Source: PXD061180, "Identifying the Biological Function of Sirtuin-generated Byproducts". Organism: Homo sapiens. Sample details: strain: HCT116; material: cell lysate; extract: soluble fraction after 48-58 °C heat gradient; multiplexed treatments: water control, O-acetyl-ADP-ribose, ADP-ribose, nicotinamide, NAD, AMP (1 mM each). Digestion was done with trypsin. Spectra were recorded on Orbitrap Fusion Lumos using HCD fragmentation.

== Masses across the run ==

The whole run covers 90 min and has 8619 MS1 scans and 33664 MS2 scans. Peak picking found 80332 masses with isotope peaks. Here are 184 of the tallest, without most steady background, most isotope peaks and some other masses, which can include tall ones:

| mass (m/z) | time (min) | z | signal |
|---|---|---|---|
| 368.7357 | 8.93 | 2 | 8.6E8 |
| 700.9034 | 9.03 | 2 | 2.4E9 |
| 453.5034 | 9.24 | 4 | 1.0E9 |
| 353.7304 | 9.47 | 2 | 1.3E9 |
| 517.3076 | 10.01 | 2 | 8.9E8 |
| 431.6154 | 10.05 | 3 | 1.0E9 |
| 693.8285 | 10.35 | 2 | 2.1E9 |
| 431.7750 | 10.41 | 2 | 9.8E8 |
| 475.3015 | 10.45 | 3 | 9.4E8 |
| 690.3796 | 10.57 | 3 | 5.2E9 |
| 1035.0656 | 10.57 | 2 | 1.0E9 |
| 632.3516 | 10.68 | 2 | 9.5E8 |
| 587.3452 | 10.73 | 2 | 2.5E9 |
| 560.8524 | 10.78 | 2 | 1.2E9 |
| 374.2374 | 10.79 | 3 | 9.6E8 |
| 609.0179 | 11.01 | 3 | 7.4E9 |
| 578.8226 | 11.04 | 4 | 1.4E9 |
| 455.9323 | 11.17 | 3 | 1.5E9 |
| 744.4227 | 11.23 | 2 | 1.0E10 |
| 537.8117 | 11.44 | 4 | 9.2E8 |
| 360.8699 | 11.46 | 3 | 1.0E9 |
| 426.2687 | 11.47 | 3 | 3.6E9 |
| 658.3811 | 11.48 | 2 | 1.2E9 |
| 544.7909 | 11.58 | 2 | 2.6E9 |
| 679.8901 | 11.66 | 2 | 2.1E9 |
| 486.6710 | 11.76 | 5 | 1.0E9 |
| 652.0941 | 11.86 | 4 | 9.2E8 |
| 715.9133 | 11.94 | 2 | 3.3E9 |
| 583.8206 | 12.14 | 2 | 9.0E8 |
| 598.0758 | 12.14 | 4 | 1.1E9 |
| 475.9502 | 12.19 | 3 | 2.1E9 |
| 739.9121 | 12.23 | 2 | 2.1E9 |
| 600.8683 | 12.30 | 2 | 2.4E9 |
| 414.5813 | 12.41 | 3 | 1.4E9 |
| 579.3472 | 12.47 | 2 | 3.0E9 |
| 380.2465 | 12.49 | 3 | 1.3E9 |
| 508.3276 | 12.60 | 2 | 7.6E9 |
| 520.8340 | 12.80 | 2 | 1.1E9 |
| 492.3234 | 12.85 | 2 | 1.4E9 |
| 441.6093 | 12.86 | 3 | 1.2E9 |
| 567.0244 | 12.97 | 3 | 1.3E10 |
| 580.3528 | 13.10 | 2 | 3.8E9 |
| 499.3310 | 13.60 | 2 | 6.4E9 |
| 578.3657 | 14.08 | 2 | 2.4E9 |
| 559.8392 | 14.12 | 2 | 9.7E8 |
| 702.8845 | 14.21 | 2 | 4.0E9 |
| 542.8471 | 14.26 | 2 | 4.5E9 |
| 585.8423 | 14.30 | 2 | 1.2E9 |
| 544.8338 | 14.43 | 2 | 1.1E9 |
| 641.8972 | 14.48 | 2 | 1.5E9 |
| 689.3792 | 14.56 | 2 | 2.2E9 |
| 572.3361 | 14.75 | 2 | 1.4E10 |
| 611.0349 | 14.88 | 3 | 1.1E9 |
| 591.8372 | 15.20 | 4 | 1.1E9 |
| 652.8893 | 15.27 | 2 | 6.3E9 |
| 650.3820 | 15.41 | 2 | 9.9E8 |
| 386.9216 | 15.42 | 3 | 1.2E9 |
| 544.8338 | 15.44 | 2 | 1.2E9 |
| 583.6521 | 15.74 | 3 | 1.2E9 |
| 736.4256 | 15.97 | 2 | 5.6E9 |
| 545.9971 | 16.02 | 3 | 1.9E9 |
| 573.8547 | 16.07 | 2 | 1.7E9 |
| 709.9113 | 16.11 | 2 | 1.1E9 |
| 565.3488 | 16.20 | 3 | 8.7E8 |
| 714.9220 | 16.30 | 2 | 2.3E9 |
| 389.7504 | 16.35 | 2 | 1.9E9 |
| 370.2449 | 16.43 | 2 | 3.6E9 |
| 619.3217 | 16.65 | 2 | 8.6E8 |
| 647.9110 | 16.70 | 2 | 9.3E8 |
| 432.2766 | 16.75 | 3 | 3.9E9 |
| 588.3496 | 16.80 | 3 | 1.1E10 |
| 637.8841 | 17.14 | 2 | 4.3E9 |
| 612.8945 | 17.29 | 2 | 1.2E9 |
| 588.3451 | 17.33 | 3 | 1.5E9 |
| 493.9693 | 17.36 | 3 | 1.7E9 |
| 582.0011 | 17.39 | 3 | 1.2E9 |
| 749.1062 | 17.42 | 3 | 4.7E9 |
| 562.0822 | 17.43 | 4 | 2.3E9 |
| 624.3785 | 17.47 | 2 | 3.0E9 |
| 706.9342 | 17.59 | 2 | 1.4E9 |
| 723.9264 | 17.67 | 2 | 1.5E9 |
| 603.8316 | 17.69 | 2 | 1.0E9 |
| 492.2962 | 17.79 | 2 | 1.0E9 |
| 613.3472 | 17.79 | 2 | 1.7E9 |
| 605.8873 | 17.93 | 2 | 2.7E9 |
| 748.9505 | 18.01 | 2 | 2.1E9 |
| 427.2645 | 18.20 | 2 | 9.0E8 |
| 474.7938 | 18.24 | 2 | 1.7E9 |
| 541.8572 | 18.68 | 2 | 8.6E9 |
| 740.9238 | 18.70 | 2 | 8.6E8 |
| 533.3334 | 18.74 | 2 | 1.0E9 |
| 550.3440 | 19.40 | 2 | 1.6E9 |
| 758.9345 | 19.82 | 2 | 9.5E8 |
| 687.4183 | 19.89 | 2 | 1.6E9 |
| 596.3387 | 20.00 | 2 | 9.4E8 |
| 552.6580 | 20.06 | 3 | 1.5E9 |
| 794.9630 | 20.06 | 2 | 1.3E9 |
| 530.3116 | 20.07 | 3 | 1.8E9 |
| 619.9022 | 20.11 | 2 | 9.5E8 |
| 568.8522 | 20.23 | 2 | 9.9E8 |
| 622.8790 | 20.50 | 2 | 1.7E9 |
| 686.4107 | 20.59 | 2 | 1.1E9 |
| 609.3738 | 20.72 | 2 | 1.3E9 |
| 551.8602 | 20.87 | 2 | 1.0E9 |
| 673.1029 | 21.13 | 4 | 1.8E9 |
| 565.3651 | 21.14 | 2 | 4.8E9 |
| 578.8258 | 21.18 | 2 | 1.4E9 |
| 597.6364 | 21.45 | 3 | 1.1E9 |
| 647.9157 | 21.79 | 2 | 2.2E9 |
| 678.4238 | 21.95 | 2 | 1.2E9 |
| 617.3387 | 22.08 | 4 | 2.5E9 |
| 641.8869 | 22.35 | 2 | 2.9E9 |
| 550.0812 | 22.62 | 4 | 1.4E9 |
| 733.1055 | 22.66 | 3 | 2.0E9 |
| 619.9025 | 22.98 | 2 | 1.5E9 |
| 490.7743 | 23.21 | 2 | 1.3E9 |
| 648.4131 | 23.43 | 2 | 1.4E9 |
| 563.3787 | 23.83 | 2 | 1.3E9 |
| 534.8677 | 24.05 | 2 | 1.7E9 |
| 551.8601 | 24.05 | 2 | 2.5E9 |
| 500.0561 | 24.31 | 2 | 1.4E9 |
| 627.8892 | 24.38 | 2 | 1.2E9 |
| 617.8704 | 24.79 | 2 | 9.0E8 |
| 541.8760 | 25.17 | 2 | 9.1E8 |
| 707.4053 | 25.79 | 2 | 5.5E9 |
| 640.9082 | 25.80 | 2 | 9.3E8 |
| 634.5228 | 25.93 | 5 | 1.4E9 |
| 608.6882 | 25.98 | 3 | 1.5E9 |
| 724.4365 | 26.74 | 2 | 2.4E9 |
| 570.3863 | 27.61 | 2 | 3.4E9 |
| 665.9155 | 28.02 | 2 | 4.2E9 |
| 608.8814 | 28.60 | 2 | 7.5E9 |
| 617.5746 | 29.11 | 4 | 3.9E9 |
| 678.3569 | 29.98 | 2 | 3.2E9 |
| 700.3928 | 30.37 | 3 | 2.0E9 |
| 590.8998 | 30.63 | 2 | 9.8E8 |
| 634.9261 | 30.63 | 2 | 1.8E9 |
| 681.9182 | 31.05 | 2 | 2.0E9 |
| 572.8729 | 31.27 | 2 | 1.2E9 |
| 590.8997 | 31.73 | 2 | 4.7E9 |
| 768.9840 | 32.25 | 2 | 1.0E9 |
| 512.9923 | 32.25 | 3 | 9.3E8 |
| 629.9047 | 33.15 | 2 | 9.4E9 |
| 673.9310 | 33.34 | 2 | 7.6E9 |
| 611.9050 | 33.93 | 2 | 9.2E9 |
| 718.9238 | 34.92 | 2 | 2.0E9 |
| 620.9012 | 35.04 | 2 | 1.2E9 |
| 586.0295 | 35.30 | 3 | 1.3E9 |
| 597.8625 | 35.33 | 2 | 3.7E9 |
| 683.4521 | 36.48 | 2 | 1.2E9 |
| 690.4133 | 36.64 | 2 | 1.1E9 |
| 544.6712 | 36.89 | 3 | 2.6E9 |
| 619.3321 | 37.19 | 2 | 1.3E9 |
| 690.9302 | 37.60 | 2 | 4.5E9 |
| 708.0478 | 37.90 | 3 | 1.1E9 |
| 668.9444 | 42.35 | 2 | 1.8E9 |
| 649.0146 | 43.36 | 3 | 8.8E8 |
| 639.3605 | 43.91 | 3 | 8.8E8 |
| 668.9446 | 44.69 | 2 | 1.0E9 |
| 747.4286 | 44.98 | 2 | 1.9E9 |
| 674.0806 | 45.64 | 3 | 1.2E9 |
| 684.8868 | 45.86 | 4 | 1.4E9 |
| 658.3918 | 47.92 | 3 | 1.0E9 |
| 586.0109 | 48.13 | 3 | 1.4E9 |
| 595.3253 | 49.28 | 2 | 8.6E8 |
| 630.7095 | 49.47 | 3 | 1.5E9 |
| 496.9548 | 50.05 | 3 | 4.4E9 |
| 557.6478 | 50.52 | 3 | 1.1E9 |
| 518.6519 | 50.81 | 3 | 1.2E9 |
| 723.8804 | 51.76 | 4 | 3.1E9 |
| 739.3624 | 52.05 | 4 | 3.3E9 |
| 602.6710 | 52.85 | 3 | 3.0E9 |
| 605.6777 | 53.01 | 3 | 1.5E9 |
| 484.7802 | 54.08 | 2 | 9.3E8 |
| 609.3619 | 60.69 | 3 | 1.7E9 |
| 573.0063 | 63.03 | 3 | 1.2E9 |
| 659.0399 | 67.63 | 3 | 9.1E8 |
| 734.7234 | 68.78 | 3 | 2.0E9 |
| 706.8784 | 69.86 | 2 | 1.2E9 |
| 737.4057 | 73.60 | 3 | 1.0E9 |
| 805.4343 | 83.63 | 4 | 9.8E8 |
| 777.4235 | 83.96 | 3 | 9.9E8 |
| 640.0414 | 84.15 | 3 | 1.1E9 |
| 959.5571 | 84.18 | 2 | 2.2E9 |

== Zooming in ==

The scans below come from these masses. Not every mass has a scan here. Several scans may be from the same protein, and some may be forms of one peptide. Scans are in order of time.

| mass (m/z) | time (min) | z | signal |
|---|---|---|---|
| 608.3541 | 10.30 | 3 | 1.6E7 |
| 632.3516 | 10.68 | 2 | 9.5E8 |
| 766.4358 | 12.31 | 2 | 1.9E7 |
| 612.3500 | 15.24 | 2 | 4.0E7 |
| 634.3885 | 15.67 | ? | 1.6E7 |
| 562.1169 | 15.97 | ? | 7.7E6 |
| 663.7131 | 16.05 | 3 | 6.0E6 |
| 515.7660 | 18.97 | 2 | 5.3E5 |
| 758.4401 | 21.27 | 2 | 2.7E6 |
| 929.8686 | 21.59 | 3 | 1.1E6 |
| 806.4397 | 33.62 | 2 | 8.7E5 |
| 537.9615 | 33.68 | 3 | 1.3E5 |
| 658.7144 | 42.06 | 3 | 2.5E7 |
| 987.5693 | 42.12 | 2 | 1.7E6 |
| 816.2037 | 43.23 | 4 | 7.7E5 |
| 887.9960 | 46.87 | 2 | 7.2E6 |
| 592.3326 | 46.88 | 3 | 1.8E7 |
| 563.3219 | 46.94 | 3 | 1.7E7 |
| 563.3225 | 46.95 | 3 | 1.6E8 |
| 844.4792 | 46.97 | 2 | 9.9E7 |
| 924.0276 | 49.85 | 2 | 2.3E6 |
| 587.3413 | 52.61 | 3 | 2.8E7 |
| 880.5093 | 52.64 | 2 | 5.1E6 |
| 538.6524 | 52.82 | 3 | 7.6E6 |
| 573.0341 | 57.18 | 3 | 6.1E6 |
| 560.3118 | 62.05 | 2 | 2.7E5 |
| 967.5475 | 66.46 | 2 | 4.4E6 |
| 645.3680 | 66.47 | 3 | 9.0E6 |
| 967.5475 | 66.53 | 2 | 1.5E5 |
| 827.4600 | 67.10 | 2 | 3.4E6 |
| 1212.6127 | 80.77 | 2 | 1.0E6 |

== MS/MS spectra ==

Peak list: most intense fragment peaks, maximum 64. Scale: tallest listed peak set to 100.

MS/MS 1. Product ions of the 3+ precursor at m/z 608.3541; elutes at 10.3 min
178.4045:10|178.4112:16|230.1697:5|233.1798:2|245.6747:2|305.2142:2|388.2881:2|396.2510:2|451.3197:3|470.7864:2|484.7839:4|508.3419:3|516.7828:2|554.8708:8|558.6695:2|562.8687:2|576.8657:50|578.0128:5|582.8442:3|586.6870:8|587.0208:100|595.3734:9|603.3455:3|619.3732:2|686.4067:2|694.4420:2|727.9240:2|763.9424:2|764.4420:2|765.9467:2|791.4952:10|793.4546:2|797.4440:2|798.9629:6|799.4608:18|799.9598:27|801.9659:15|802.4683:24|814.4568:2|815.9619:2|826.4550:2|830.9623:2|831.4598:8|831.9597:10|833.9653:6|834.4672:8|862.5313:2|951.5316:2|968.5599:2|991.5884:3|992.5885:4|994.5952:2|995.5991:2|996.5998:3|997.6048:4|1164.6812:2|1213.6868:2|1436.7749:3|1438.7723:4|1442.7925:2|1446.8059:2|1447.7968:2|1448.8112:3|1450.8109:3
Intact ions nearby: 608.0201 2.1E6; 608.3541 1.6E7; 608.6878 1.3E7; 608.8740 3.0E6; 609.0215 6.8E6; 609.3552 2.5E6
Fragment ions: y1 +K(+304.21) (451.3197), y2 +G (508.3419), y3 +S (595.3734), y4 +V (694.4420), y5 +P (791.4952), y5 2+ (396.2510), y6 +A (862.5313), y10 2+ (686.4067), b6 2+ (516.7828), b6-CH4SO (968.5599), b8-CH4SO (1164.6812), precursor-CH4SO 3+ (587.0208), cleaved tag (305.2142)
Sequences that fit:
1. (+304.21)-M(+15.99)RPQQAPVSGK(+304.21)	90%
Protein: Golgin subfamily A member 7 (GOLGA7, Q7Z5G4)

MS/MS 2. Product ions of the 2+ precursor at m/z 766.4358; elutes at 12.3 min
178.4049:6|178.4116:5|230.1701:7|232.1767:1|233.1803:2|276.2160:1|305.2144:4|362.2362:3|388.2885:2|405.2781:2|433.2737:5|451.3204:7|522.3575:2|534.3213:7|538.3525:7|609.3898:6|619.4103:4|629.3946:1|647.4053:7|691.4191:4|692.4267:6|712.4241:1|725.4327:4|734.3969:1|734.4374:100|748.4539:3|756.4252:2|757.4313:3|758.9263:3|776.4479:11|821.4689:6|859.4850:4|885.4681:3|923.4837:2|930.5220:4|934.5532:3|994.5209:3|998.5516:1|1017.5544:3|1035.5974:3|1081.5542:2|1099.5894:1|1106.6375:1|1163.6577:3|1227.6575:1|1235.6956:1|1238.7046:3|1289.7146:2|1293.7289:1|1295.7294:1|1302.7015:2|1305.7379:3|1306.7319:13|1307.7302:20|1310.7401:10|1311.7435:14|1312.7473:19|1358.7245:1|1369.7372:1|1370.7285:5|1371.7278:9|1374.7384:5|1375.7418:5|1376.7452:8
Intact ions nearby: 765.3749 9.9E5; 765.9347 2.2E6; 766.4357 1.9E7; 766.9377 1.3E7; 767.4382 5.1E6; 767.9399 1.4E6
Fragment ions: y1 +K(+304.21) (451.3204), y2 +S (538.3525), y3 +A (609.3898), y4 +M(+15.99) (756.4252), y5 +E (885.4681), y6 +I (998.5516), b1 +(+304.21)-G (362.2362), b2 +A (433.2737), b3 +T (534.3213), b4 +I (647.4053), b5 +E (776.4479), b6 +M(+15.99) (923.4837), b7 +A (994.5209), b8 +S (1081.5542), y4-CH4SO (692.4267), y5-CH4SO (821.4689), y6-CH4SO (934.5532), y7-CH4SO (1035.5974), y8-CH4SO (1106.6375), b4-H2O (629.3946), b6-CH4SO (859.4850), b7-CH4SO (930.5220), b8-CH4SO (1017.5544), a2 (405.2781), a4 (619.4103), a5 (748.4539), precursor-CH4SO 2+ (734.4374), precursor-H2O 2+ (757.4313), cleaved tag (305.2144)
Sequences that fit:
1. (+304.21)-GATIEM(+15.99)ASK(+304.21)	99%
Protein: Rho GTPase-activating protein 12 (ARHGAP12, Q8IWW6)

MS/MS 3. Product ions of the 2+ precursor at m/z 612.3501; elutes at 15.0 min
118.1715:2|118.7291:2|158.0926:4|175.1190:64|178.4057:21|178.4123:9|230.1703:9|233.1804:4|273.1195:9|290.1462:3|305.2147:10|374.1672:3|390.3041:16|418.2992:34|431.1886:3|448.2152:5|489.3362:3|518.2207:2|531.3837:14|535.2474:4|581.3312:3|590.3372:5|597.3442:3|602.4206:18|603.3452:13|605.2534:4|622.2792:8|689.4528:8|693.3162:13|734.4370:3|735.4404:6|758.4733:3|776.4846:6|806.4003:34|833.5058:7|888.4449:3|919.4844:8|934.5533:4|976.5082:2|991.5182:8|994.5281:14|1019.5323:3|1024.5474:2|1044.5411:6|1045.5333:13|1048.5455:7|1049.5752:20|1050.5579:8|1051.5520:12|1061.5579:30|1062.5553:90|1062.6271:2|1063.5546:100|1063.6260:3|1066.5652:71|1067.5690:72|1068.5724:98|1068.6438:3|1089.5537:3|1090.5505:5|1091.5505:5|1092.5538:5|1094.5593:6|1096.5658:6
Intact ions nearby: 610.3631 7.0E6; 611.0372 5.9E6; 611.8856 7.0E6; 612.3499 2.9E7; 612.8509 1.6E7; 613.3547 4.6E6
Fragment ions: y1 +R (175.1190), y2 +D (290.1462), y4 +GT (448.2152), y5 +S (535.2474), y6 +S (622.2792), y7 +A (693.3162), y8 +L (806.4003), b1 +(+304.21)-I (418.2992), b2 +L (531.3837), b3 +A (602.4206), b4 +S (689.4528), b5 +S (776.4846), b6 +G (833.5058), b7 +T (934.5533), b8 +D (1049.5752), y1-NH3 (158.0926), y2-NH3 (273.1195), y3-NH3 (374.1672), y4-NH3 (431.1886), y5-NH3 (518.2207), y6-NH3 (605.2534), b5-H2O (758.4733), a1 (390.3041), precursor-H2O 2+ (603.3452), cleaved tag (305.2147)
Sequences that fit:
1. (+304.21)-ILASSGTDR	99%
Protein: Histone-binding protein RBBP4 (RBBP4, Q09028) (or a close relative)

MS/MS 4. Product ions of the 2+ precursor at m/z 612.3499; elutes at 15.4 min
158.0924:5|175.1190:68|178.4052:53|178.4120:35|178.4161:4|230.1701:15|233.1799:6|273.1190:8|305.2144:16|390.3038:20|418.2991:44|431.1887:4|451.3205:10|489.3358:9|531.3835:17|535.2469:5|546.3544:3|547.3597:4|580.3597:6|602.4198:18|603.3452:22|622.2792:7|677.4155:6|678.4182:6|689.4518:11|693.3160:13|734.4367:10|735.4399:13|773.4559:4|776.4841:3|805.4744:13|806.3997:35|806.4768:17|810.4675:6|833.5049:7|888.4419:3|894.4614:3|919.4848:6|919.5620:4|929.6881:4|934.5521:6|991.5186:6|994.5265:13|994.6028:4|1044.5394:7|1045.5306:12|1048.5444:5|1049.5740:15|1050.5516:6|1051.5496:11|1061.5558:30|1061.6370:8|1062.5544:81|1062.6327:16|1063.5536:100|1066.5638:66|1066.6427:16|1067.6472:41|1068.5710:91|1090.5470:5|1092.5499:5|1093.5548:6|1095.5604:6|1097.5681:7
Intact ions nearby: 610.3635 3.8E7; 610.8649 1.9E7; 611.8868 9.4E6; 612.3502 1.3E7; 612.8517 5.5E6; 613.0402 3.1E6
The same precursor as scan 3 and at about the same time. Recurring here: scan 3's b6, b7, b8, y1, y5, y6, y7 and y8.
Fragment ions: y1 +R (175.1190), y5 (535.2469), y6 +S (622.2792), y7 +A (693.3160), y8 +L (806.3997), b1 +(+304.21)-I (418.2991), b2 +L (531.3835), b3 +A (602.4198), b4 +S (689.4518), b5 +S (776.4841), b6 +G (833.5049), b7 +T (934.5521), b8 +D (1049.5740), y1-NH3 (158.0924), y2-NH3 (273.1190), y4-NH3 (431.1887), a1 (390.3038), precursor-H2O 2+ (603.3452), cleaved tag (305.2144)
Sequences that fit:
1. (+304.21)-ILASSGTDR	99%
Protein: Histone-binding protein RBBP4 (RBBP4, Q09028) (or a close relative)

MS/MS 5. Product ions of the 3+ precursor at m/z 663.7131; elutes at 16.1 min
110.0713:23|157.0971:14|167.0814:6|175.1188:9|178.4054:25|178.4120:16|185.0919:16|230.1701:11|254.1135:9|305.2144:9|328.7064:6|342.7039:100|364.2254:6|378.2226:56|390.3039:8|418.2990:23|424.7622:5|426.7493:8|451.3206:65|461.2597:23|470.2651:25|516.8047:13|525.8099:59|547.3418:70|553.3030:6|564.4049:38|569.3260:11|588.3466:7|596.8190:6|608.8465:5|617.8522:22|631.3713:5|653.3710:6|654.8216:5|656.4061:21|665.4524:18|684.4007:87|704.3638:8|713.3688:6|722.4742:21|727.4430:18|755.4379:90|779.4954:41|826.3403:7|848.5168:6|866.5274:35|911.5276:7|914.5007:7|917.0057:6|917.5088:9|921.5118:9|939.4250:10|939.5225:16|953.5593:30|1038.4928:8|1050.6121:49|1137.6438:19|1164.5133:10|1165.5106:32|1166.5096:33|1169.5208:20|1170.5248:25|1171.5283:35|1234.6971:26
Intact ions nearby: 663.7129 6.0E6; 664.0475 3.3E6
Fragment ions: y1 +K(+304.21) (451.3206), y2 +L (564.4049), y3 +T (665.4524), y4 +G (722.4742), y5 +G (779.4954), y6 +S (866.5274), y7 +S (953.5593), y8 +P (1050.6121), y8 2+ (525.8099), y9 +S (1137.6438), y9 2+ (569.3260), y10 +P (1234.6971), y10 2+ (617.8522), y11 2+ +A (653.3710), b1 +(+304.21)-I (418.2990), b2 +E (547.3418), b3 +H (684.4007), b3 2+ (342.7039), b4 +A (755.4379), b4 2+ (378.2226), b5 2+ +P (426.7493), b6 +S (939.5225), b6 2+ (470.2651), b12 2+ (713.3688), y6-H2O (848.5168), y6-H2O 2+ (424.7622), y8-H2O 2+ (516.8047), y10-H2O 2+ (608.8465), b6-H2O (921.5118), b6-H2O 2+ (461.2597), b8-H2O 2+ (553.3030), b9-H2O 2+ (596.8190), b12-H2O 2+ (704.3638), a1 (390.3039), a3 (656.4061), a4 (727.4430), a6 (911.5276), internal PS-CO (157.0971), internal PS-H2O (167.0814), internal PS (185.0919), imm H (110.0713), cleaved tag (305.2144)
Sequences that fit:
1. (+304.21)-IEHAPSPSSGGTLK(+304.21)	99%
Protein: Cyclin-dependent kinase 13 (CDK13, Q14004)

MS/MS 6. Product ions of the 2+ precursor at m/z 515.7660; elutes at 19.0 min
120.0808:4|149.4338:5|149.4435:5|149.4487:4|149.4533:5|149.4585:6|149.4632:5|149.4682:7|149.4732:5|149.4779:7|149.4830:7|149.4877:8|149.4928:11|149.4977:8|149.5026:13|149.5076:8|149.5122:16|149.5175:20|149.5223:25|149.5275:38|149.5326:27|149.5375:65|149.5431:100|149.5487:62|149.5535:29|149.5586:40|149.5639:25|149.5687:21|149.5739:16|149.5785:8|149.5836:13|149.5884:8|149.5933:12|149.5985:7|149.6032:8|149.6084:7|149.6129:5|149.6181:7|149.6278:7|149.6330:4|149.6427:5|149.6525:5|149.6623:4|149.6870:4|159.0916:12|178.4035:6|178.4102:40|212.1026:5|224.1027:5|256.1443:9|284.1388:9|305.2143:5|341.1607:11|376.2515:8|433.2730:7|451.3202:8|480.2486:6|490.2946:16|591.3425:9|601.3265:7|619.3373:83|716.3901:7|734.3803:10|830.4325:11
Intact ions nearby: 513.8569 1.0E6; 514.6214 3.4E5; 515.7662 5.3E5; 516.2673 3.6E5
Fragment ions: nothing assigned
Sequences that fit: unknown

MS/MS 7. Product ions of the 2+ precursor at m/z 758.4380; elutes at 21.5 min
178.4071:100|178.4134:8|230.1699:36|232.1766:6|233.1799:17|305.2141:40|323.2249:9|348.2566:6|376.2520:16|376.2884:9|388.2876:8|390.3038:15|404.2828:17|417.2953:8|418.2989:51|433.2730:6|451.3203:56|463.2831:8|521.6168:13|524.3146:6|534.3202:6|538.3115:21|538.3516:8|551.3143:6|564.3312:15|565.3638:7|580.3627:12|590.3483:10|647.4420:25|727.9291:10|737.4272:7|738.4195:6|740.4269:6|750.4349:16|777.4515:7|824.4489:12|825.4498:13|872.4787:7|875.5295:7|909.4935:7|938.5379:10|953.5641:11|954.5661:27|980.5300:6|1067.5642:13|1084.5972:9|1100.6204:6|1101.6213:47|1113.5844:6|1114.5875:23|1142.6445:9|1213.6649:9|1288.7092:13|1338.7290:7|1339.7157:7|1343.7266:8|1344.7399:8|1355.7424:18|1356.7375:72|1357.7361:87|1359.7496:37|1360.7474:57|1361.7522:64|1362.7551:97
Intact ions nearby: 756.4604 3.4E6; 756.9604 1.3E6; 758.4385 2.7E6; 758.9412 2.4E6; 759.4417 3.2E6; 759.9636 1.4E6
Against scan 2, this peptide measures about 16.00 Da lighter. Shared peaks include scan 2's b2, b3, y1 and y2. Shifted by that mass: scan 2's y4 to 740.4269.
Fragment ions: y1 +K(+304.21) (451.3203), y2 +S (538.3516), y4 +MA (740.4269), b2 +(+304.21)-GA (433.2730), b3 +T (534.3202), cleaved tag (305.2141)
Sequences that fit:
1. (+304.21)-GATIEMASK(+304.21)	85%
Protein: Rho GTPase-activating protein 12 (ARHGAP12, Q8IWW6)

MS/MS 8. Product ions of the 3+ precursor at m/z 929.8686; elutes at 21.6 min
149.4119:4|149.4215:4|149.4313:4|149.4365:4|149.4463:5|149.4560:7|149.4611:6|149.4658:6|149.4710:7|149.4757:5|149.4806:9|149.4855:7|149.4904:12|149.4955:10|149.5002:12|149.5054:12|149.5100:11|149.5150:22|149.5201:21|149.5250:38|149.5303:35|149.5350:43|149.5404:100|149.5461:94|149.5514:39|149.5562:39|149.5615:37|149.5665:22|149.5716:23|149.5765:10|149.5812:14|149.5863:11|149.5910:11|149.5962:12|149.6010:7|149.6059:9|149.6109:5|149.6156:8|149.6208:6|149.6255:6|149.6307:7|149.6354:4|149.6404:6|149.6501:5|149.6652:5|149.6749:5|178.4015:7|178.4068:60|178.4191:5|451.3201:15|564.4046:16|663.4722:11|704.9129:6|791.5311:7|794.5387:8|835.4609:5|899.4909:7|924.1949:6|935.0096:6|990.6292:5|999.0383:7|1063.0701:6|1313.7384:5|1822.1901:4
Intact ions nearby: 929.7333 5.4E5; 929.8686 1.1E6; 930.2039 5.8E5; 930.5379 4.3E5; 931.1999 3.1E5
Fragment ions: y1 +K(+304.21) (451.3201), y2 +I (564.4046), y3 +V (663.4722), y4 +Q (791.5311), y6 +AQ (990.6292), b2 +(+304.21)-GK(+304.21) (794.5387), b8 2+ (704.9129), b11 2+ +SSS (835.4609), b12 2+ +Q (899.4909), b13 2+ +A (935.0096), b14 2+ +Q (999.0383), b15 2+ +Q (1063.0701), precursor-NH3 3+ (924.1949)
Sequences that fit:
1. (+304.21)-GK(+304.21)PGFQGQSSSQAQQVIK(+304.21)	90%
Protein: Zinc finger and BTB domain-containing protein 21 (ZBTB21, Q9ULJ3)

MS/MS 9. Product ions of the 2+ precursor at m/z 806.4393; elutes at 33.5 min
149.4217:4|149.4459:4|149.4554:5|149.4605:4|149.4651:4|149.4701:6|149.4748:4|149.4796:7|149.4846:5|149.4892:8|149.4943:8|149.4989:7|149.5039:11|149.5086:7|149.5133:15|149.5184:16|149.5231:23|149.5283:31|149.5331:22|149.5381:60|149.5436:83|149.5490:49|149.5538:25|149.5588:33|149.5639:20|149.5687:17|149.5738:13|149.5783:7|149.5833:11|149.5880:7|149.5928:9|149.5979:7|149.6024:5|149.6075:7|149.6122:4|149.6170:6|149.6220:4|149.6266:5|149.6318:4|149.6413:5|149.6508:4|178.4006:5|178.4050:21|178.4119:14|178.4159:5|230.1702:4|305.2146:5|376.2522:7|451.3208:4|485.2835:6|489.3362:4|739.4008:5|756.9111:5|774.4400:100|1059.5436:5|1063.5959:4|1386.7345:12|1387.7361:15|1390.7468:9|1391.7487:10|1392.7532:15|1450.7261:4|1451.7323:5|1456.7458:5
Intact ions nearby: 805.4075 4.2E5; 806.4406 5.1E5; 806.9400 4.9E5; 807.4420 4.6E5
Fragment ions: b1 +(+304.21)-A (376.2522), b2 +I (489.3362), b8 (1063.5959), y5-CH4SO (485.2835), y11-CH4SO (1059.5436), precursor-CH4SO 2+ (774.4400), cleaved tag (305.2146)
Sequences that fit:
1. (+304.21)-AISSASIEGLM(+15.99)GR	90%
Protein: Nuclear receptor corepressor 2 (NCOR2, Q9Y618)

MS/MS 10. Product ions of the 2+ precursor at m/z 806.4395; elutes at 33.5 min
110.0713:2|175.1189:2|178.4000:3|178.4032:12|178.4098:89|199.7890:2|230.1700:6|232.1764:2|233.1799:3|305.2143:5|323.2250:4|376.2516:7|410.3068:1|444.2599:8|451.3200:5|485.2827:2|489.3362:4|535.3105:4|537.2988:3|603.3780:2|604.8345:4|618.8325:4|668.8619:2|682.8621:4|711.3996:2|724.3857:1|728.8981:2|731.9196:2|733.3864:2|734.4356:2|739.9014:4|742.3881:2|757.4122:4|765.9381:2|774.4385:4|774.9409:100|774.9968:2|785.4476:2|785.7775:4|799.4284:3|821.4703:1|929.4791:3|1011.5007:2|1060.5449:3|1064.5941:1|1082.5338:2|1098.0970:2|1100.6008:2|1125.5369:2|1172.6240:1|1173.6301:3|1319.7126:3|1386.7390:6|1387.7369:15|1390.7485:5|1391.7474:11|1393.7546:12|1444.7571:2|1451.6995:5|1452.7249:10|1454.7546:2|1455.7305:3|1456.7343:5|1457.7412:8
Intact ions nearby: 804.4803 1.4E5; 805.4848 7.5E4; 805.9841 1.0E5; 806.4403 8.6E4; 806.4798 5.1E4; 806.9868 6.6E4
Fragment ions: y1 +R (175.1189), b1 +(+304.21)-A (376.2516), b2 +I (489.3362), b5 +SSA (734.4356), b6 +S (821.4703), y5-CH4SO (485.2827), y12-CH4SO (1172.6240), precursor-CH4SO 2+ (774.4385), cleaved tag (305.2143)
Sequences that fit:
1. (+304.21)-AISSASIEGLM(+15.99)GR	90%
Protein: Nuclear receptor corepressor 2 (NCOR2, Q9Y618)

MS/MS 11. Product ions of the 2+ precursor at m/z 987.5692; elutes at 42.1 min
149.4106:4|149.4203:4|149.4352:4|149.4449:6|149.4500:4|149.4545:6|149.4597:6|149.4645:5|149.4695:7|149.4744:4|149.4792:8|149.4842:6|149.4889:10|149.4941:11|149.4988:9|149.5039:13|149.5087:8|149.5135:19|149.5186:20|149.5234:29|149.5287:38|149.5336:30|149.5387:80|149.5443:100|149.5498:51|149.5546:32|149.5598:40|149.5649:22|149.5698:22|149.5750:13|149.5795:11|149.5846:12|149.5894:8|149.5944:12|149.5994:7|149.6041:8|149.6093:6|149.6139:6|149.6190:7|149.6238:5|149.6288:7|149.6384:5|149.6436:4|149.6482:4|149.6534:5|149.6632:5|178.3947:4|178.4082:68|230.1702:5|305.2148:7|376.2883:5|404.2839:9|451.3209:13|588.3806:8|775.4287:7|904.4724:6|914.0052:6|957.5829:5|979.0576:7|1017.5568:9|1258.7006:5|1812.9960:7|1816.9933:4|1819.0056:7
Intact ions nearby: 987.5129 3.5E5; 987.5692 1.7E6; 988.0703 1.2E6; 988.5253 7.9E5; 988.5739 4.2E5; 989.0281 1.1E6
Fragment ions: y1 +K(+304.21) (451.3209), y2 +H (588.3806), y5 +LQQ (957.5829), b4 (775.4287), b5 +E (904.4724), b6 +I (1017.5568), b8 +LQ (1258.7006), precursor-NH3 2+ (979.0576), cleaved tag (305.2148)
Sequences that fit:
1. (+304.21)-QNLDEILQQHK(+304.21)	90%
Protein: Nuclear receptor corepressor 2 (NCOR2, Q9Y618)

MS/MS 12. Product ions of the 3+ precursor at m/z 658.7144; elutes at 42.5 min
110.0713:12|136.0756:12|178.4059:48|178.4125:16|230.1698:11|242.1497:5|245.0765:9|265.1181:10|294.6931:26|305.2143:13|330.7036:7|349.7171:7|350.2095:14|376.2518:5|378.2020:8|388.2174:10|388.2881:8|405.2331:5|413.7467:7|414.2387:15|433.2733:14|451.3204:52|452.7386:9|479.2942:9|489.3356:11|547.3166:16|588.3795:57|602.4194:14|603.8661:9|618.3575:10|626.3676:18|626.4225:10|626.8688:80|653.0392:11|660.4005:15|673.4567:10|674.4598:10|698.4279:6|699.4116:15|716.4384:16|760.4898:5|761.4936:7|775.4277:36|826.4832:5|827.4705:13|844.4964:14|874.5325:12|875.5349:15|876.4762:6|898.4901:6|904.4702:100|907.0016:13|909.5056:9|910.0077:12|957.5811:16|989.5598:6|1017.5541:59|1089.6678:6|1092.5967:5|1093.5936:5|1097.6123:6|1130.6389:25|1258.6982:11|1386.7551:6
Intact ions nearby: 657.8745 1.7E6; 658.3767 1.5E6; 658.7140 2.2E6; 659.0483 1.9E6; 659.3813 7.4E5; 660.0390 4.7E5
The same neutral mass as scan 11, in a different charge state and at about the same time. The peaks in common include scan 11's b4, b5, b6, b8, y1, y2 and y5.
Fragment ions: y1 +K(+304.21) (451.3204), y2 +H (588.3795), y2 2+ (294.6931), y3 +Q (716.4384), y4 +Q (844.4964), y5 +L (957.5811), y5 2+ (479.2942), b1 +(+304.21)-Q (433.2733), b2 +N (547.3166), b3 +L (660.4005), b4 +D (775.4277), b5 +E (904.4702), b6 +I (1017.5541), b7 +L (1130.6389), b8 +Q (1258.6982), b9 +Q (1386.7551), y3-H2O (698.4279), y3-NH3 (699.4116), y3-NH3 2+ (350.2095), y4-H2O (826.4832), y4-NH3 (827.4705), y4-NH3 2+ (414.2387), a5 (876.4762), a6 (989.5598), precursor-NH3 3+ (653.0392), internal LQ (242.1497), internal DE (245.0765), imm H (110.0713), cleaved tag (305.2143)
Sequences that fit:
1. (+304.21)-QNLDEILQQHK(+304.21)	99%
Protein: Nuclear receptor corepressor 2 (NCOR2, Q9Y618)

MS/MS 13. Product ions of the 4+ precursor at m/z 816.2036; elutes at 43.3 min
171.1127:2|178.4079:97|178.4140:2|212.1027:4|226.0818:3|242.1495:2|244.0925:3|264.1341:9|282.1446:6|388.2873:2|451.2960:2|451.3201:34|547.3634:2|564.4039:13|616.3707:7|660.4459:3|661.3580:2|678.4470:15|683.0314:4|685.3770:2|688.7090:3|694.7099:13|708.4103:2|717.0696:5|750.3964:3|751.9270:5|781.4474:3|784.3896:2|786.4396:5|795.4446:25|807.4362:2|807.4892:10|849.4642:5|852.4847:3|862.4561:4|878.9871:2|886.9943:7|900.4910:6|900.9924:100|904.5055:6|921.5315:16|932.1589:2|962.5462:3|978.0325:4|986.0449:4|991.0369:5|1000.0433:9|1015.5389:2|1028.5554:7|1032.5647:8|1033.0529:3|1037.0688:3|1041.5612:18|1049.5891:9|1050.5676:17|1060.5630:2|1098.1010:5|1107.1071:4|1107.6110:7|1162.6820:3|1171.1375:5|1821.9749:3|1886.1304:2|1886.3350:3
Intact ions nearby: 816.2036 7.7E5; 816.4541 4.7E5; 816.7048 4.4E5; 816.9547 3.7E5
Fragment ions: y1 +K(+304.21) (451.3201), y2 +L (564.4039), y3 +N (678.4470), y4 +E (807.4892), y5 +N (921.5315), y6 +Q (1049.5891), y7 +I (1162.6820), b4 (750.3964), b5 +V (849.4642), b6 +I (962.5462), b8 2+ +LR (616.3707), b10 2+ +PS (708.4103), b11 2+ +S (751.9270), b12 2+ +S (795.4446), b14 2+ +PN (900.9924), b16 2+ +PT (1000.0433), b17 2+ +T (1050.5676), b18 2+ +I (1107.1071), b19 2+ +Q (1171.1375), y5-NH3 (904.5055), y6-NH3 (1032.5647), b12-H2O 2+ (786.4396), b16-H2O 2+ (991.0369), b17-H2O 2+ (1041.5612), b18-H2O 2+ (1098.1010), internal PN (212.1027), internal NE-H2O (226.0818), internal IQ (242.1495), internal NE (244.0925), b18 2+ 13C (1107.6110)
Sequences that fit:
1. (+304.21)-ETSQVILRPSSSPNPTTIQNENLK(+304.21)	99%
Protein: Kinase D-interacting substrate of 220 kDa (KIDINS220, Q9ULH0)

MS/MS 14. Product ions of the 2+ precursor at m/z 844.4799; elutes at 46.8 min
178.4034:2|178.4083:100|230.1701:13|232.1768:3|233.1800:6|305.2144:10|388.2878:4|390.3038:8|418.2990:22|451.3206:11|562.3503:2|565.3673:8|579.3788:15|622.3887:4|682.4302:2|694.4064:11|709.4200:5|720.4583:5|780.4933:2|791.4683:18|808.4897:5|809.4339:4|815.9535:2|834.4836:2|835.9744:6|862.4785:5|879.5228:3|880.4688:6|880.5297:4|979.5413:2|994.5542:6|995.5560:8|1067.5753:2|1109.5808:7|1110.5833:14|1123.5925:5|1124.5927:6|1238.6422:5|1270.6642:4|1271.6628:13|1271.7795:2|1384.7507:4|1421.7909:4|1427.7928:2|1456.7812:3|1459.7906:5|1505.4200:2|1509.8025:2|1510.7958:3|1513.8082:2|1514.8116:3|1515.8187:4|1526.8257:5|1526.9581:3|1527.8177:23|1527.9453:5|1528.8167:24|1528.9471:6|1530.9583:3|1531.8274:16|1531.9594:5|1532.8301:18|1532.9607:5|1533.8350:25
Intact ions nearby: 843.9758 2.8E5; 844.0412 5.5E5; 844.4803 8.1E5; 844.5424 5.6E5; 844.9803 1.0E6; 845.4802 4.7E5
Fragment ions: y1 +K(+304.21) (451.3206), y2 +Q (579.3788), y3 +D (694.4064), y4 +D (809.4339), y5 +A (880.4688), y6 +V (979.5413), y8 +GS (1123.5925), y9 +F (1270.6642), b1 +(+304.21)-L (418.2990), b2 +F (565.3673), b3 +G (622.3887), b4 +S (709.4200), b5 +V (808.4897), b6 +A (879.5228), b7 +D (994.5542), b8 +D (1109.5808), y2-NH3 (562.3503), a1 (390.3038), a5 (780.4933), precursor-NH3 2+ (835.9744), cleaved tag (305.2144), y8 13C (1124.5927)
Sequences that fit:
1. (+304.21)-LFGSVADDQK(+304.21)	99%
Protein: Histone-binding protein RBBP4 (RBBP4, Q09028) (or a close relative)

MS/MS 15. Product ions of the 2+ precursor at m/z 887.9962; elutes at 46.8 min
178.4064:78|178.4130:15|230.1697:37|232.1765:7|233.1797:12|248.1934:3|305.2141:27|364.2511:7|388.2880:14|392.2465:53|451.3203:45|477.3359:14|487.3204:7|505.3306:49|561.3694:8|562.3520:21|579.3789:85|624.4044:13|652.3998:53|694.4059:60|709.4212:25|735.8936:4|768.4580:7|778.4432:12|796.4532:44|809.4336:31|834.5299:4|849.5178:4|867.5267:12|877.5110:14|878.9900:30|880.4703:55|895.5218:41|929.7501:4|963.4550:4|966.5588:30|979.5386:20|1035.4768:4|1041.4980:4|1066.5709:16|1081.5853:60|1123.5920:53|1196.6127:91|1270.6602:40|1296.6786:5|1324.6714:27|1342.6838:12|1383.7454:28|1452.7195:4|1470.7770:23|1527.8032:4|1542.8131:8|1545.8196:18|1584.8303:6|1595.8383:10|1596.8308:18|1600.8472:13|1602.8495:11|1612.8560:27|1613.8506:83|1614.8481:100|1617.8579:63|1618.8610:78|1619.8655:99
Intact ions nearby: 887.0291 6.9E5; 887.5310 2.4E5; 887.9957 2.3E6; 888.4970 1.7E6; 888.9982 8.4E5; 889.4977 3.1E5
Relative to scan 14, this peptide measures about 87.03 Da heavier. The peaks in common include scan 14's y1, y2, y3, y4, y5, y6, y8 and y9. Shifted by that mass: scan 14's b1 to 505.3306 (b2 here), b2 to 652.3998 (b3 here), b3 to 709.4212 (b4 here), b4 to 796.4532 (b5 here), b5 to 895.5218 (b6 here).
Fragment ions: y1 +K(+304.21) (451.3203), y2 +Q (579.3789), y3 +D (694.4059), y4 +D (809.4336), y5 +A (880.4703), y6 +V (979.5386), y7 +S (1066.5709), y8 +G (1123.5920), y9 +F (1270.6602), y10 +L (1383.7454), b1 +(+304.21)-S (392.2465), b2 +L (505.3306), b3 +F (652.3998), b4 +G (709.4212), b5 +S (796.4532), b6 +V (895.5218), b7 +A (966.5588), b8 +D (1081.5853), b9 +D (1196.6127), b10 +Q (1324.6714), y2-H2O (561.3694), y2-NH3 (562.3520), b2-H2O (487.3204), b5-H2O (778.4432), b6-H2O (877.5110), a1 (364.2511), a2 (477.3359), a3 (624.4044), a5 (768.4580), a6 (867.5267), a10 (1296.6786), precursor-H2O 2+ (878.9900), cleaved tag (305.2141)
Sequences that fit:
1. (+304.21)-SLFGSVADDQK(+304.21)	99%
Protein: Histone-binding protein RBBP4 (RBBP4, Q09028) (or a close relative)

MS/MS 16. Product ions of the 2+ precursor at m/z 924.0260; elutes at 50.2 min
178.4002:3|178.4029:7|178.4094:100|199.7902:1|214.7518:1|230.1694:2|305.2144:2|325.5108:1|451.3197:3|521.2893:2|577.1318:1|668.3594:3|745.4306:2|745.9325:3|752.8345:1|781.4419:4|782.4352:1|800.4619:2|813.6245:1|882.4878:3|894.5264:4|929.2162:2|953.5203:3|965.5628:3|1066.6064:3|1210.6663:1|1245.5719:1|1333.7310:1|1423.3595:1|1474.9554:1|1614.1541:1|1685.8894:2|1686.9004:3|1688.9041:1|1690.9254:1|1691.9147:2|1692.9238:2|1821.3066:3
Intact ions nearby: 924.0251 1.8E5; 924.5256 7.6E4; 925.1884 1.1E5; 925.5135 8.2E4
Fragment ions: y1 +K(+304.21) (451.3197), y6 (882.4878), y7 +A (953.5203), b2 +(+304.21)-SE (521.2893), b3 +F (668.3594), b4 +I (781.4419), b5 +L (894.5264), b6 +A (965.5628), b7 +T (1066.6064), b9 +GS (1210.6663), cleaved tag (305.2144)
Sequences that fit:
1. (+304.21)-SEFILATGSADK(+304.21)	99%
Protein: Histone-binding protein RBBP4 (RBBP4, Q09028) (or a close relative)

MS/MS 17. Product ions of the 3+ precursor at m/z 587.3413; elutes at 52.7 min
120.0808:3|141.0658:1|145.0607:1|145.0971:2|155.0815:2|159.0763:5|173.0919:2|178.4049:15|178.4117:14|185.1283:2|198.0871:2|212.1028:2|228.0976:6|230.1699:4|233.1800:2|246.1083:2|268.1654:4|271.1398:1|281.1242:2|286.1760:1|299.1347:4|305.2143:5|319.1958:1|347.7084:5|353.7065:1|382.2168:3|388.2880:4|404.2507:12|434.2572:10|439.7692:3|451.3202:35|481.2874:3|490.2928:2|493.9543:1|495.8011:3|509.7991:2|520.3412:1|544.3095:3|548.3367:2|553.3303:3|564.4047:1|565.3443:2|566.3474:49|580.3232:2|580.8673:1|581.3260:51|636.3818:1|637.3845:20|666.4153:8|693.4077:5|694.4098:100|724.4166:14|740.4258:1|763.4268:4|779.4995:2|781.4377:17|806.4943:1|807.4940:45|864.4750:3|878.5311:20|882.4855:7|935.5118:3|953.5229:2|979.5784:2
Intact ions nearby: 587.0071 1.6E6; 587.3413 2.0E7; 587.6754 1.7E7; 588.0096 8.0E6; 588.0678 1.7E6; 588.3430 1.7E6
Against scan 16, this peptide measures about 87.04 Da lighter. Recurring here: that scan's y1, y6 and y7. Moved by the same mass: scan 16's b2 to 434.2572 (b1 here), b3 to 581.3260 (b2 here), b4 to 694.4098 (b3 here), b5 to 807.4940 (b4 here), b6 to 878.5311 (b5 here).
Fragment ions: y1 +K(+304.21) (451.3202), y2 +D (566.3474), y3 +A (637.3845), y3 2+ (319.1958), y4 +S (724.4166), y5 +G (781.4377), y6 +T (882.4855), y7 +A (953.5229), b1 +(+304.21)-E (434.2572), b2 +F (581.3260), b3 +I (694.4098), b4 +L (807.4940), b5 +A (878.5311), b6 +T (979.5784), y2-H2O (548.3367), y4-H2O 2+ (353.7065), y5-H2O (763.4268), y5-H2O 2+ (382.2168), y6-H2O (864.4750), y7-H2O (935.5118), a2 (553.3303), a3 (666.4153), a4 (779.4995), internal TG-H2O (141.0658), internal GS (145.0607), internal AT-CO (145.0971), internal AT-H2O (155.0815), internal TG (159.0763), internal AT (173.0919), internal LA (185.1283), internal TGS-H2O (228.0976), internal TGS (246.1083), internal LAT-H2O (268.1654), internal LAT (286.1760), imm F (120.0808), cleaved tag (305.2143)
Sequences that fit:
1. (+304.21)-EFILATGSADK(+304.21)	99%
Protein: Histone-binding protein RBBP4 (RBBP4, Q09028) (or a close relative)

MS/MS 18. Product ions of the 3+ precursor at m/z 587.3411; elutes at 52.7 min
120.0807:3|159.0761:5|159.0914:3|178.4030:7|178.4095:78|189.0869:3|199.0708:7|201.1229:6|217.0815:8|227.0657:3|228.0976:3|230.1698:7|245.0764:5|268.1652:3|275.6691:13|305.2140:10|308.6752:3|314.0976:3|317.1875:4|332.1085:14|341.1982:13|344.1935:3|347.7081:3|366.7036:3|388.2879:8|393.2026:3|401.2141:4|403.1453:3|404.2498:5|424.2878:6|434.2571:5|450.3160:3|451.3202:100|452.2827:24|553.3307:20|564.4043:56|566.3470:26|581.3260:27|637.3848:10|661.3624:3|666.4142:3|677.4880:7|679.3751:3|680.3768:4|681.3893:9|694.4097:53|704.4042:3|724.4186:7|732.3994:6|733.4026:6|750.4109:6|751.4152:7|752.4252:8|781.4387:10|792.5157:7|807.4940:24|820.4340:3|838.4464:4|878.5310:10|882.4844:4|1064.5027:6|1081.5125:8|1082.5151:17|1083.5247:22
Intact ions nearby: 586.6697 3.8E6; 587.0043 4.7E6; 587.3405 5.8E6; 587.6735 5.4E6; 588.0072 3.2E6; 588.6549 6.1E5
Same precursor as scan 17 and at about the same time. Recurring here: scan 17's b4, b5, y1, y2, y3, y4, y5 and y6.
Fragment ions: y1 +K(+304.21) (451.3202), y2 +D (566.3470), y3 +A (637.3848), y4 +S (724.4186), y5 +G (781.4387), y6 +T (882.4844), b1 +(+304.21)-E (434.2571), b2 +F (581.3260), b3 +I (694.4097), b4 +L (807.4940), b5 +A (878.5310), a2 (553.3307), a3 (666.4142), internal TG (159.0761), imm F (120.0807), cleaved tag (305.2140)
Sequences that fit:
1. (+304.21)-EFILATGSADK(+304.21)	99%
Protein: Histone-binding protein RBBP4 (RBBP4, Q09028) (or a close relative)

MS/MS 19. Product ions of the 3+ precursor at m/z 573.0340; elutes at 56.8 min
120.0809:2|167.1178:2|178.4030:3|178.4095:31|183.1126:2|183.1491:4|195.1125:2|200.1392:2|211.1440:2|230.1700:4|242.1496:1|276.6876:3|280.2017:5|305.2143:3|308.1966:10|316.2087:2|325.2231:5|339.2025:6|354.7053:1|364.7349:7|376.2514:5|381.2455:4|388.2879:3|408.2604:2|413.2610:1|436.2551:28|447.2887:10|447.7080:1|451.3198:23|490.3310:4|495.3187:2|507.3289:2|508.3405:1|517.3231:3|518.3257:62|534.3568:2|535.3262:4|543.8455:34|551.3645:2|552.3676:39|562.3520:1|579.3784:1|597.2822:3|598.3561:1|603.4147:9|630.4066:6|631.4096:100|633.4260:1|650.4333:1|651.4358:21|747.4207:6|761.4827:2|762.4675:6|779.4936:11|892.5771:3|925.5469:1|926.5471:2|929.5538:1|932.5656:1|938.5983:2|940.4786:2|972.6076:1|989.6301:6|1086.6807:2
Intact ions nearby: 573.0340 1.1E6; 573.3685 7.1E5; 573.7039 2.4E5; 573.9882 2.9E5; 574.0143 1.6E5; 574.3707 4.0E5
Fragment ions: y1 +K(+304.21) (451.3198), y2 +T (552.3676), y2 2+ (276.6876), y3 +V (651.4358), y4 +Q (779.4936), y5 +I (892.5771), y6 +P (989.6301), y6 2+ (495.3187), y7 +P (1086.6807), y7 2+ (543.8455), b1 +(+304.21)-A (376.2514), b2 +A (447.2887), b3 +A (518.3257), b4 +I (631.4096), b7 +PPI (938.5983), y2-H2O (534.3568), y3-H2O (633.4260), y4-H2O (761.4827), y4-NH3 (762.4675), y4-H2O 2+ (381.2455), y6-NH3 (972.6076), a3 (490.3310), a4 (603.4147), internal PP-CO (167.1178), internal IP-CO (183.1491), internal PP (195.1125), internal IP (211.1440), internal IQ (242.1496), internal IPP (308.1966), internal PIQ (339.2025), internal PPIQ (436.2551), internal PPIQV (535.3262), cleaved tag (305.2143)
Sequences that fit:
1. (+304.21)-AAAIPPIQVTK(+304.21)	99%
Protein: Nuclear receptor corepressor 2 (NCOR2, Q9Y618)

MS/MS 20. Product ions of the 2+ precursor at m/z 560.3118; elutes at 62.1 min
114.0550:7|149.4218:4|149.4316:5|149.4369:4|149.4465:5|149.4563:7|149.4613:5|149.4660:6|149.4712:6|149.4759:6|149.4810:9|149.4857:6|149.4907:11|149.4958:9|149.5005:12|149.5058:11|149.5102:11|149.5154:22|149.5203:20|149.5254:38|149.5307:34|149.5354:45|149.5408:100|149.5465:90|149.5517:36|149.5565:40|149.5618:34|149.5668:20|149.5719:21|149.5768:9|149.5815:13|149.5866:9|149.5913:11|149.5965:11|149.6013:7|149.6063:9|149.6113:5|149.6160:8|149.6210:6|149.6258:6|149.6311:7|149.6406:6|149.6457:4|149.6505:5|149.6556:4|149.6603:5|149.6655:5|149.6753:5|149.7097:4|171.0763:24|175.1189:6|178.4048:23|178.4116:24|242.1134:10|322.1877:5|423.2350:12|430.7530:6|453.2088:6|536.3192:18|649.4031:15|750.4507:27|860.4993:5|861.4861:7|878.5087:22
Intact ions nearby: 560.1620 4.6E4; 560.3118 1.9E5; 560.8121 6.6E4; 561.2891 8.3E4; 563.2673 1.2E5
Fragment ions: y1 +R (175.1189), y2 +F (322.1877), y3 +T (423.2350), y4 +L (536.3192), y5 +L (649.4031), y6 +T (750.4507), y7 +Q (878.5087), b1 +(+42.01)-A (114.0550), b2 +G (171.0763), b3 +A (242.1134), y7-H2O (860.4993), y7-NH3 (861.4861), y7-H2O 2+ (430.7530), b5-H2O (453.2088)
Sequences that fit:
1. (+42.01)-AGAQTLLTFR	99%
Protein: Isoform 6 of Zinc finger protein 195 (ZNF195, O14628-6) (or a close relative)

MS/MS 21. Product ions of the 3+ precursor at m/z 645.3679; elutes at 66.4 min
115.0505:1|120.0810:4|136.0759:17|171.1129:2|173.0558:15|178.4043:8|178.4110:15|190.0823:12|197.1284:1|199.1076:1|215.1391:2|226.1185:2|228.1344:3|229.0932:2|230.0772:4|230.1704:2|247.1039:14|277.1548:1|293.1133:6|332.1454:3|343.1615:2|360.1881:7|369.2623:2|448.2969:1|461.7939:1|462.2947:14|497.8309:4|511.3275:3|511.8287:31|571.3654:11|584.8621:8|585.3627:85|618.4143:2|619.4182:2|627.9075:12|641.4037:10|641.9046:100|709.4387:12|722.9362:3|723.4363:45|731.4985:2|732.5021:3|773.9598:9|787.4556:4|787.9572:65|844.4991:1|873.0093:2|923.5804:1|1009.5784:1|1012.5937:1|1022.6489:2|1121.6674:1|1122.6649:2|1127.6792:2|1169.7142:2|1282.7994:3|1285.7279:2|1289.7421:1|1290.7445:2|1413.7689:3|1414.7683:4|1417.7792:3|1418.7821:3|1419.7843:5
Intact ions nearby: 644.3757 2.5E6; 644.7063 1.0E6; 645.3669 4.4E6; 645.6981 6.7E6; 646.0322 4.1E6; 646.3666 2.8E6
Fragment ions: y2 +GN (190.0823), y3 +G (247.1039), y4 +I (360.1881), b1 2+ +(+304.21)-K(+304.21) (369.2623), b3 +GE (923.5804), b3 2+ (462.2947), b4 +V (1022.6489), b4 2+ (511.8287), b5 +F (1169.7142), b5 2+ (585.3627), b6 +L (1282.7994), b6 2+ (641.9046), b7 2+ +Y (723.4363), b8 2+ +E (787.9572), b9 2+ +I (844.4991), b10 2+ +G (873.0093), y1-H2O (115.0505), y2-NH3 (173.0558), y3-H2O (229.0932), y3-NH3 (230.0772), y4-NH3 (343.1615), internal IG (171.1129), internal IGG (228.1344), internal LY (277.1548), internal YE (293.1133), imm F (120.0810), imm Y (136.0759)
Sequences that fit:
1. (+304.21)-K(+304.21)GEVFLYEIGGN	99%
Protein: Rho GTPase-activating protein 18 (ARHGAP18, Q8N392)

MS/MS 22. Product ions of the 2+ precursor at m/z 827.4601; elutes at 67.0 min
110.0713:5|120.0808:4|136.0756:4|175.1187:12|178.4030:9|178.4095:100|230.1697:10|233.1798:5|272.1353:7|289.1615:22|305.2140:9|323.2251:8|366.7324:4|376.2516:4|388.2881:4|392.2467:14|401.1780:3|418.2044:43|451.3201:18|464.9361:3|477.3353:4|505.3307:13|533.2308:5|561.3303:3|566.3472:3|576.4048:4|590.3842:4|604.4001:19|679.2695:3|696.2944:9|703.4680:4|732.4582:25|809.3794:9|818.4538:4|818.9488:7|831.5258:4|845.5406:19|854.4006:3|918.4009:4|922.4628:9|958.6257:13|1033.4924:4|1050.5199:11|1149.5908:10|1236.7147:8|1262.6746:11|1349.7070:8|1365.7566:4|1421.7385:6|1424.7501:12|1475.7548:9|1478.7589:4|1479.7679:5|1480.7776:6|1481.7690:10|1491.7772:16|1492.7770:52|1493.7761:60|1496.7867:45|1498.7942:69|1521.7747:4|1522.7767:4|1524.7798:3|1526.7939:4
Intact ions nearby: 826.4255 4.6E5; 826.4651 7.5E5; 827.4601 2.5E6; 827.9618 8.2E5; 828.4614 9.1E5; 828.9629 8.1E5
Fragment ions: y1 +R (175.1187), y2 +N (289.1615), y3 +E (418.2044), y4 +D (533.2308), y5 +Y (696.2944), y6 +I (809.3794), y7 +I (922.4628), y8 +Q (1050.5199), y9 +V (1149.5908), y10 +L (1262.6746), b1 +(+304.21)-S (392.2467), b2 +L (505.3307), b3 +V (604.4001), b4 +Q (732.4582), b5 +I (845.5406), b6 +I (958.6257), b8 +YD (1236.7147), b9 +E (1365.7566), y2-NH3 (272.1353), y3-NH3 (401.1780), y5-NH3 (679.2695), y8-NH3 (1033.4924), a2 (477.3353), a3 (576.4048), precursor-H2O 2+ (818.4538), precursor-NH3 2+ (818.9488), imm Y (136.0756), cleaved tag (305.2140)
Sequences that fit:
1. (+304.21)-SLVQIIYDENR	65%
2. (+304.21)-SIVQIIYDENR	30%
I/L variants: identical fragment masses.
Protein: Nuclear receptor corepressor 2 (NCOR2, Q9Y618) (or a close relative)

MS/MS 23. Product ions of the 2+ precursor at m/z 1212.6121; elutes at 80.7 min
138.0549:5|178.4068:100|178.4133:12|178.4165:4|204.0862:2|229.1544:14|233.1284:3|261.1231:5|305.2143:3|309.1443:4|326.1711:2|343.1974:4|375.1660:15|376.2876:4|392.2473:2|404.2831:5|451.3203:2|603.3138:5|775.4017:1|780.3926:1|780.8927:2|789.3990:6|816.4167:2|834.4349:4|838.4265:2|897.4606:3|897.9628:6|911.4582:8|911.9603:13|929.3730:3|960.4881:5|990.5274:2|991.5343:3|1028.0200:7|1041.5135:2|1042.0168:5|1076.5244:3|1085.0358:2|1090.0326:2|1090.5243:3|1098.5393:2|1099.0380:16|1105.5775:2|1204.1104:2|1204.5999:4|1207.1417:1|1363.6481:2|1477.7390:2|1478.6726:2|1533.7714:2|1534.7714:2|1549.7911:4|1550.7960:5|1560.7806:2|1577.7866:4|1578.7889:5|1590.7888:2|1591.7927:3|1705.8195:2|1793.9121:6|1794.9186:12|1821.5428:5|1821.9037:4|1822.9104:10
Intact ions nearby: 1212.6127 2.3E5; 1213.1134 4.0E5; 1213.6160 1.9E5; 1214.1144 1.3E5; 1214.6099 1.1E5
Fragment ions: y2 +PL (229.1544), y3 +N (343.1974), y5 +PY (603.3138), y15 (1590.7888), y16 +D (1705.8195), b1 +(+304.21)-V (404.2831), b4 +WED (834.4349), b5 +R (990.5274), b12 (1577.7866), b12 2+ (789.3990), b14 +PF (1821.9037), b14 2+ (911.4582), b16 2+ +PY (1041.5135), b17 2+ +N (1098.5393), y3-NH3 (326.1711), b4-H2O (816.4167), b12-H2O 2+ (780.3926), b17-NH3 2+ (1090.0326), a1 (376.2876), a12 (1549.7911), a14 (1793.9121), internal PYN (375.1660), cleaved tag (305.2143), b12-H2O 2+ 13C (780.8927), b14 2+ 13C (911.9603), b16 2+ 13C (1042.0168), a12 13C (1550.7960), b12 13C (1578.7889), y15 13C (1591.7927), a14 13C (1794.9186)
Sequences that fit:
1. (+304.21)-VWEDRPSSAGSTPFPYNPL	90%
Protein: Nuclear receptor corepressor 2 (NCOR2, Q9Y618)

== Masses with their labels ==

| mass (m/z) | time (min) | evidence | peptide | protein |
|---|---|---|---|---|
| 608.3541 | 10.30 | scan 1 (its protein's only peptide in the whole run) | (+304.21)-M(+15.99)RPQQAPVSGK(+304.21) | GOLGA7 (rests on one peptide) |
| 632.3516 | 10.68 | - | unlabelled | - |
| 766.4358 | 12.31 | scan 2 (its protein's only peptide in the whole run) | (+304.21)-GATIEM(+15.99)ASK(+304.21) | ARHGAP12 (rests on one peptide) |
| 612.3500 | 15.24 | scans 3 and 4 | (+304.21)-ILASSGTDR | RBBP4 (or a close relative) |
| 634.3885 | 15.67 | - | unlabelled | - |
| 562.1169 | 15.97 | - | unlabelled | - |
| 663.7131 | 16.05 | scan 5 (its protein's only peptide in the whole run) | (+304.21)-IEHAPSPSSGGTLK(+304.21) | CDK13 (rests on one peptide) |
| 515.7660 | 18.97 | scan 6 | unlabelled | - |
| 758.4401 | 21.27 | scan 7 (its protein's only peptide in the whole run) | (+304.21)-GATIEMASK(+304.21) | ARHGAP12 (rests on one peptide) |
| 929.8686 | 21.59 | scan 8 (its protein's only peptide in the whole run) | (+304.21)-GK(+304.21)PGFQGQSSSQAQQVIK(+304.21) | ZBTB21 (rests on one peptide) |
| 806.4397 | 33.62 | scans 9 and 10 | (+304.21)-AISSASIEGLM(+15.99)GR | NCOR2 |
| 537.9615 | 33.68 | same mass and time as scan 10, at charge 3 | (+304.21)-AISSASIEGLM(+15.99)GR | NCOR2 |
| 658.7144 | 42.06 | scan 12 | (+304.21)-QNLDEILQQHK(+304.21) | NCOR2 |
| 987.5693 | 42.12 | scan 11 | (+304.21)-QNLDEILQQHK(+304.21) | NCOR2 |
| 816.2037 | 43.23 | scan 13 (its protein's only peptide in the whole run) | (+304.21)-ETSQVILRPSSSPNPTTIQNENLK(+304.21) | KIDINS220 (rests on one peptide) |
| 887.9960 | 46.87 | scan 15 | (+304.21)-SLFGSVADDQK(+304.21) | RBBP4 (or a close relative) |
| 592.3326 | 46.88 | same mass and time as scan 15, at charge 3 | (+304.21)-SLFGSVADDQK(+304.21) | RBBP4 (or a close relative) |
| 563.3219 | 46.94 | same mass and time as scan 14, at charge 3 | (+304.21)-LFGSVADDQK(+304.21) | RBBP4 (or a close relative) |
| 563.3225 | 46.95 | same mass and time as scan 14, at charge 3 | (+304.21)-LFGSVADDQK(+304.21) | RBBP4 (or a close relative) |
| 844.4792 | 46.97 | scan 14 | (+304.21)-LFGSVADDQK(+304.21) | RBBP4 (or a close relative) |
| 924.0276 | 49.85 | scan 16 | (+304.21)-SEFILATGSADK(+304.21) | RBBP4 (or a close relative) |
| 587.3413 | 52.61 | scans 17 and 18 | (+304.21)-EFILATGSADK(+304.21) | RBBP4 (or a close relative) |
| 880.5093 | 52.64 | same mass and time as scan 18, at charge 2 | (+304.21)-EFILATGSADK(+304.21) | RBBP4 (or a close relative) |
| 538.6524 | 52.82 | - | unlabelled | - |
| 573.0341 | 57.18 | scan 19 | (+304.21)-AAAIPPIQVTK(+304.21) | NCOR2 |
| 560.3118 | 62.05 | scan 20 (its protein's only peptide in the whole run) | (+42.01)-AGAQTLLTFR | ZNF195 (or a close relative) (rests on one peptide) |
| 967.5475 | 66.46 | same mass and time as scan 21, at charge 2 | (+304.21)-K(+304.21)GEVFLYEIGGN | ARHGAP18 |
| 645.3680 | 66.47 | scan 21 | (+304.21)-K(+304.21)GEVFLYEIGGN | ARHGAP18 |
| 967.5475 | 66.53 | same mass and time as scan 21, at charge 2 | (+304.21)-K(+304.21)GEVFLYEIGGN | ARHGAP18 |
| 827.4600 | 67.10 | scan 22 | (+304.21)-SLVQIIYDENR (I or L uncertain) | NCOR2 (or a close relative) |
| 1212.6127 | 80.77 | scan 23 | (+304.21)-VWEDRPSSAGSTPFPYNPL | NCOR2 |

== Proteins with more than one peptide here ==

- Scans 3, 4, 14, 15, 16, 17 and 18: 5 peptides of Histone-binding protein RBBP4 (RBBP4, Q09028). These scans cover residues 241-251, 285-296 and 332-340 of its 425 residues. Each could also come from a close relative.
- Scans 9, 10, 11, 12, 19, 22 and 23: 5 peptides of Nuclear receptor corepressor 2 (NCOR2, Q9Y618). These scans cover residues 225-235, 660-670, 970-980, 1321-1333 and 2446-2464 of its 2514 residues. 1 of the peptides could also come from a close relative.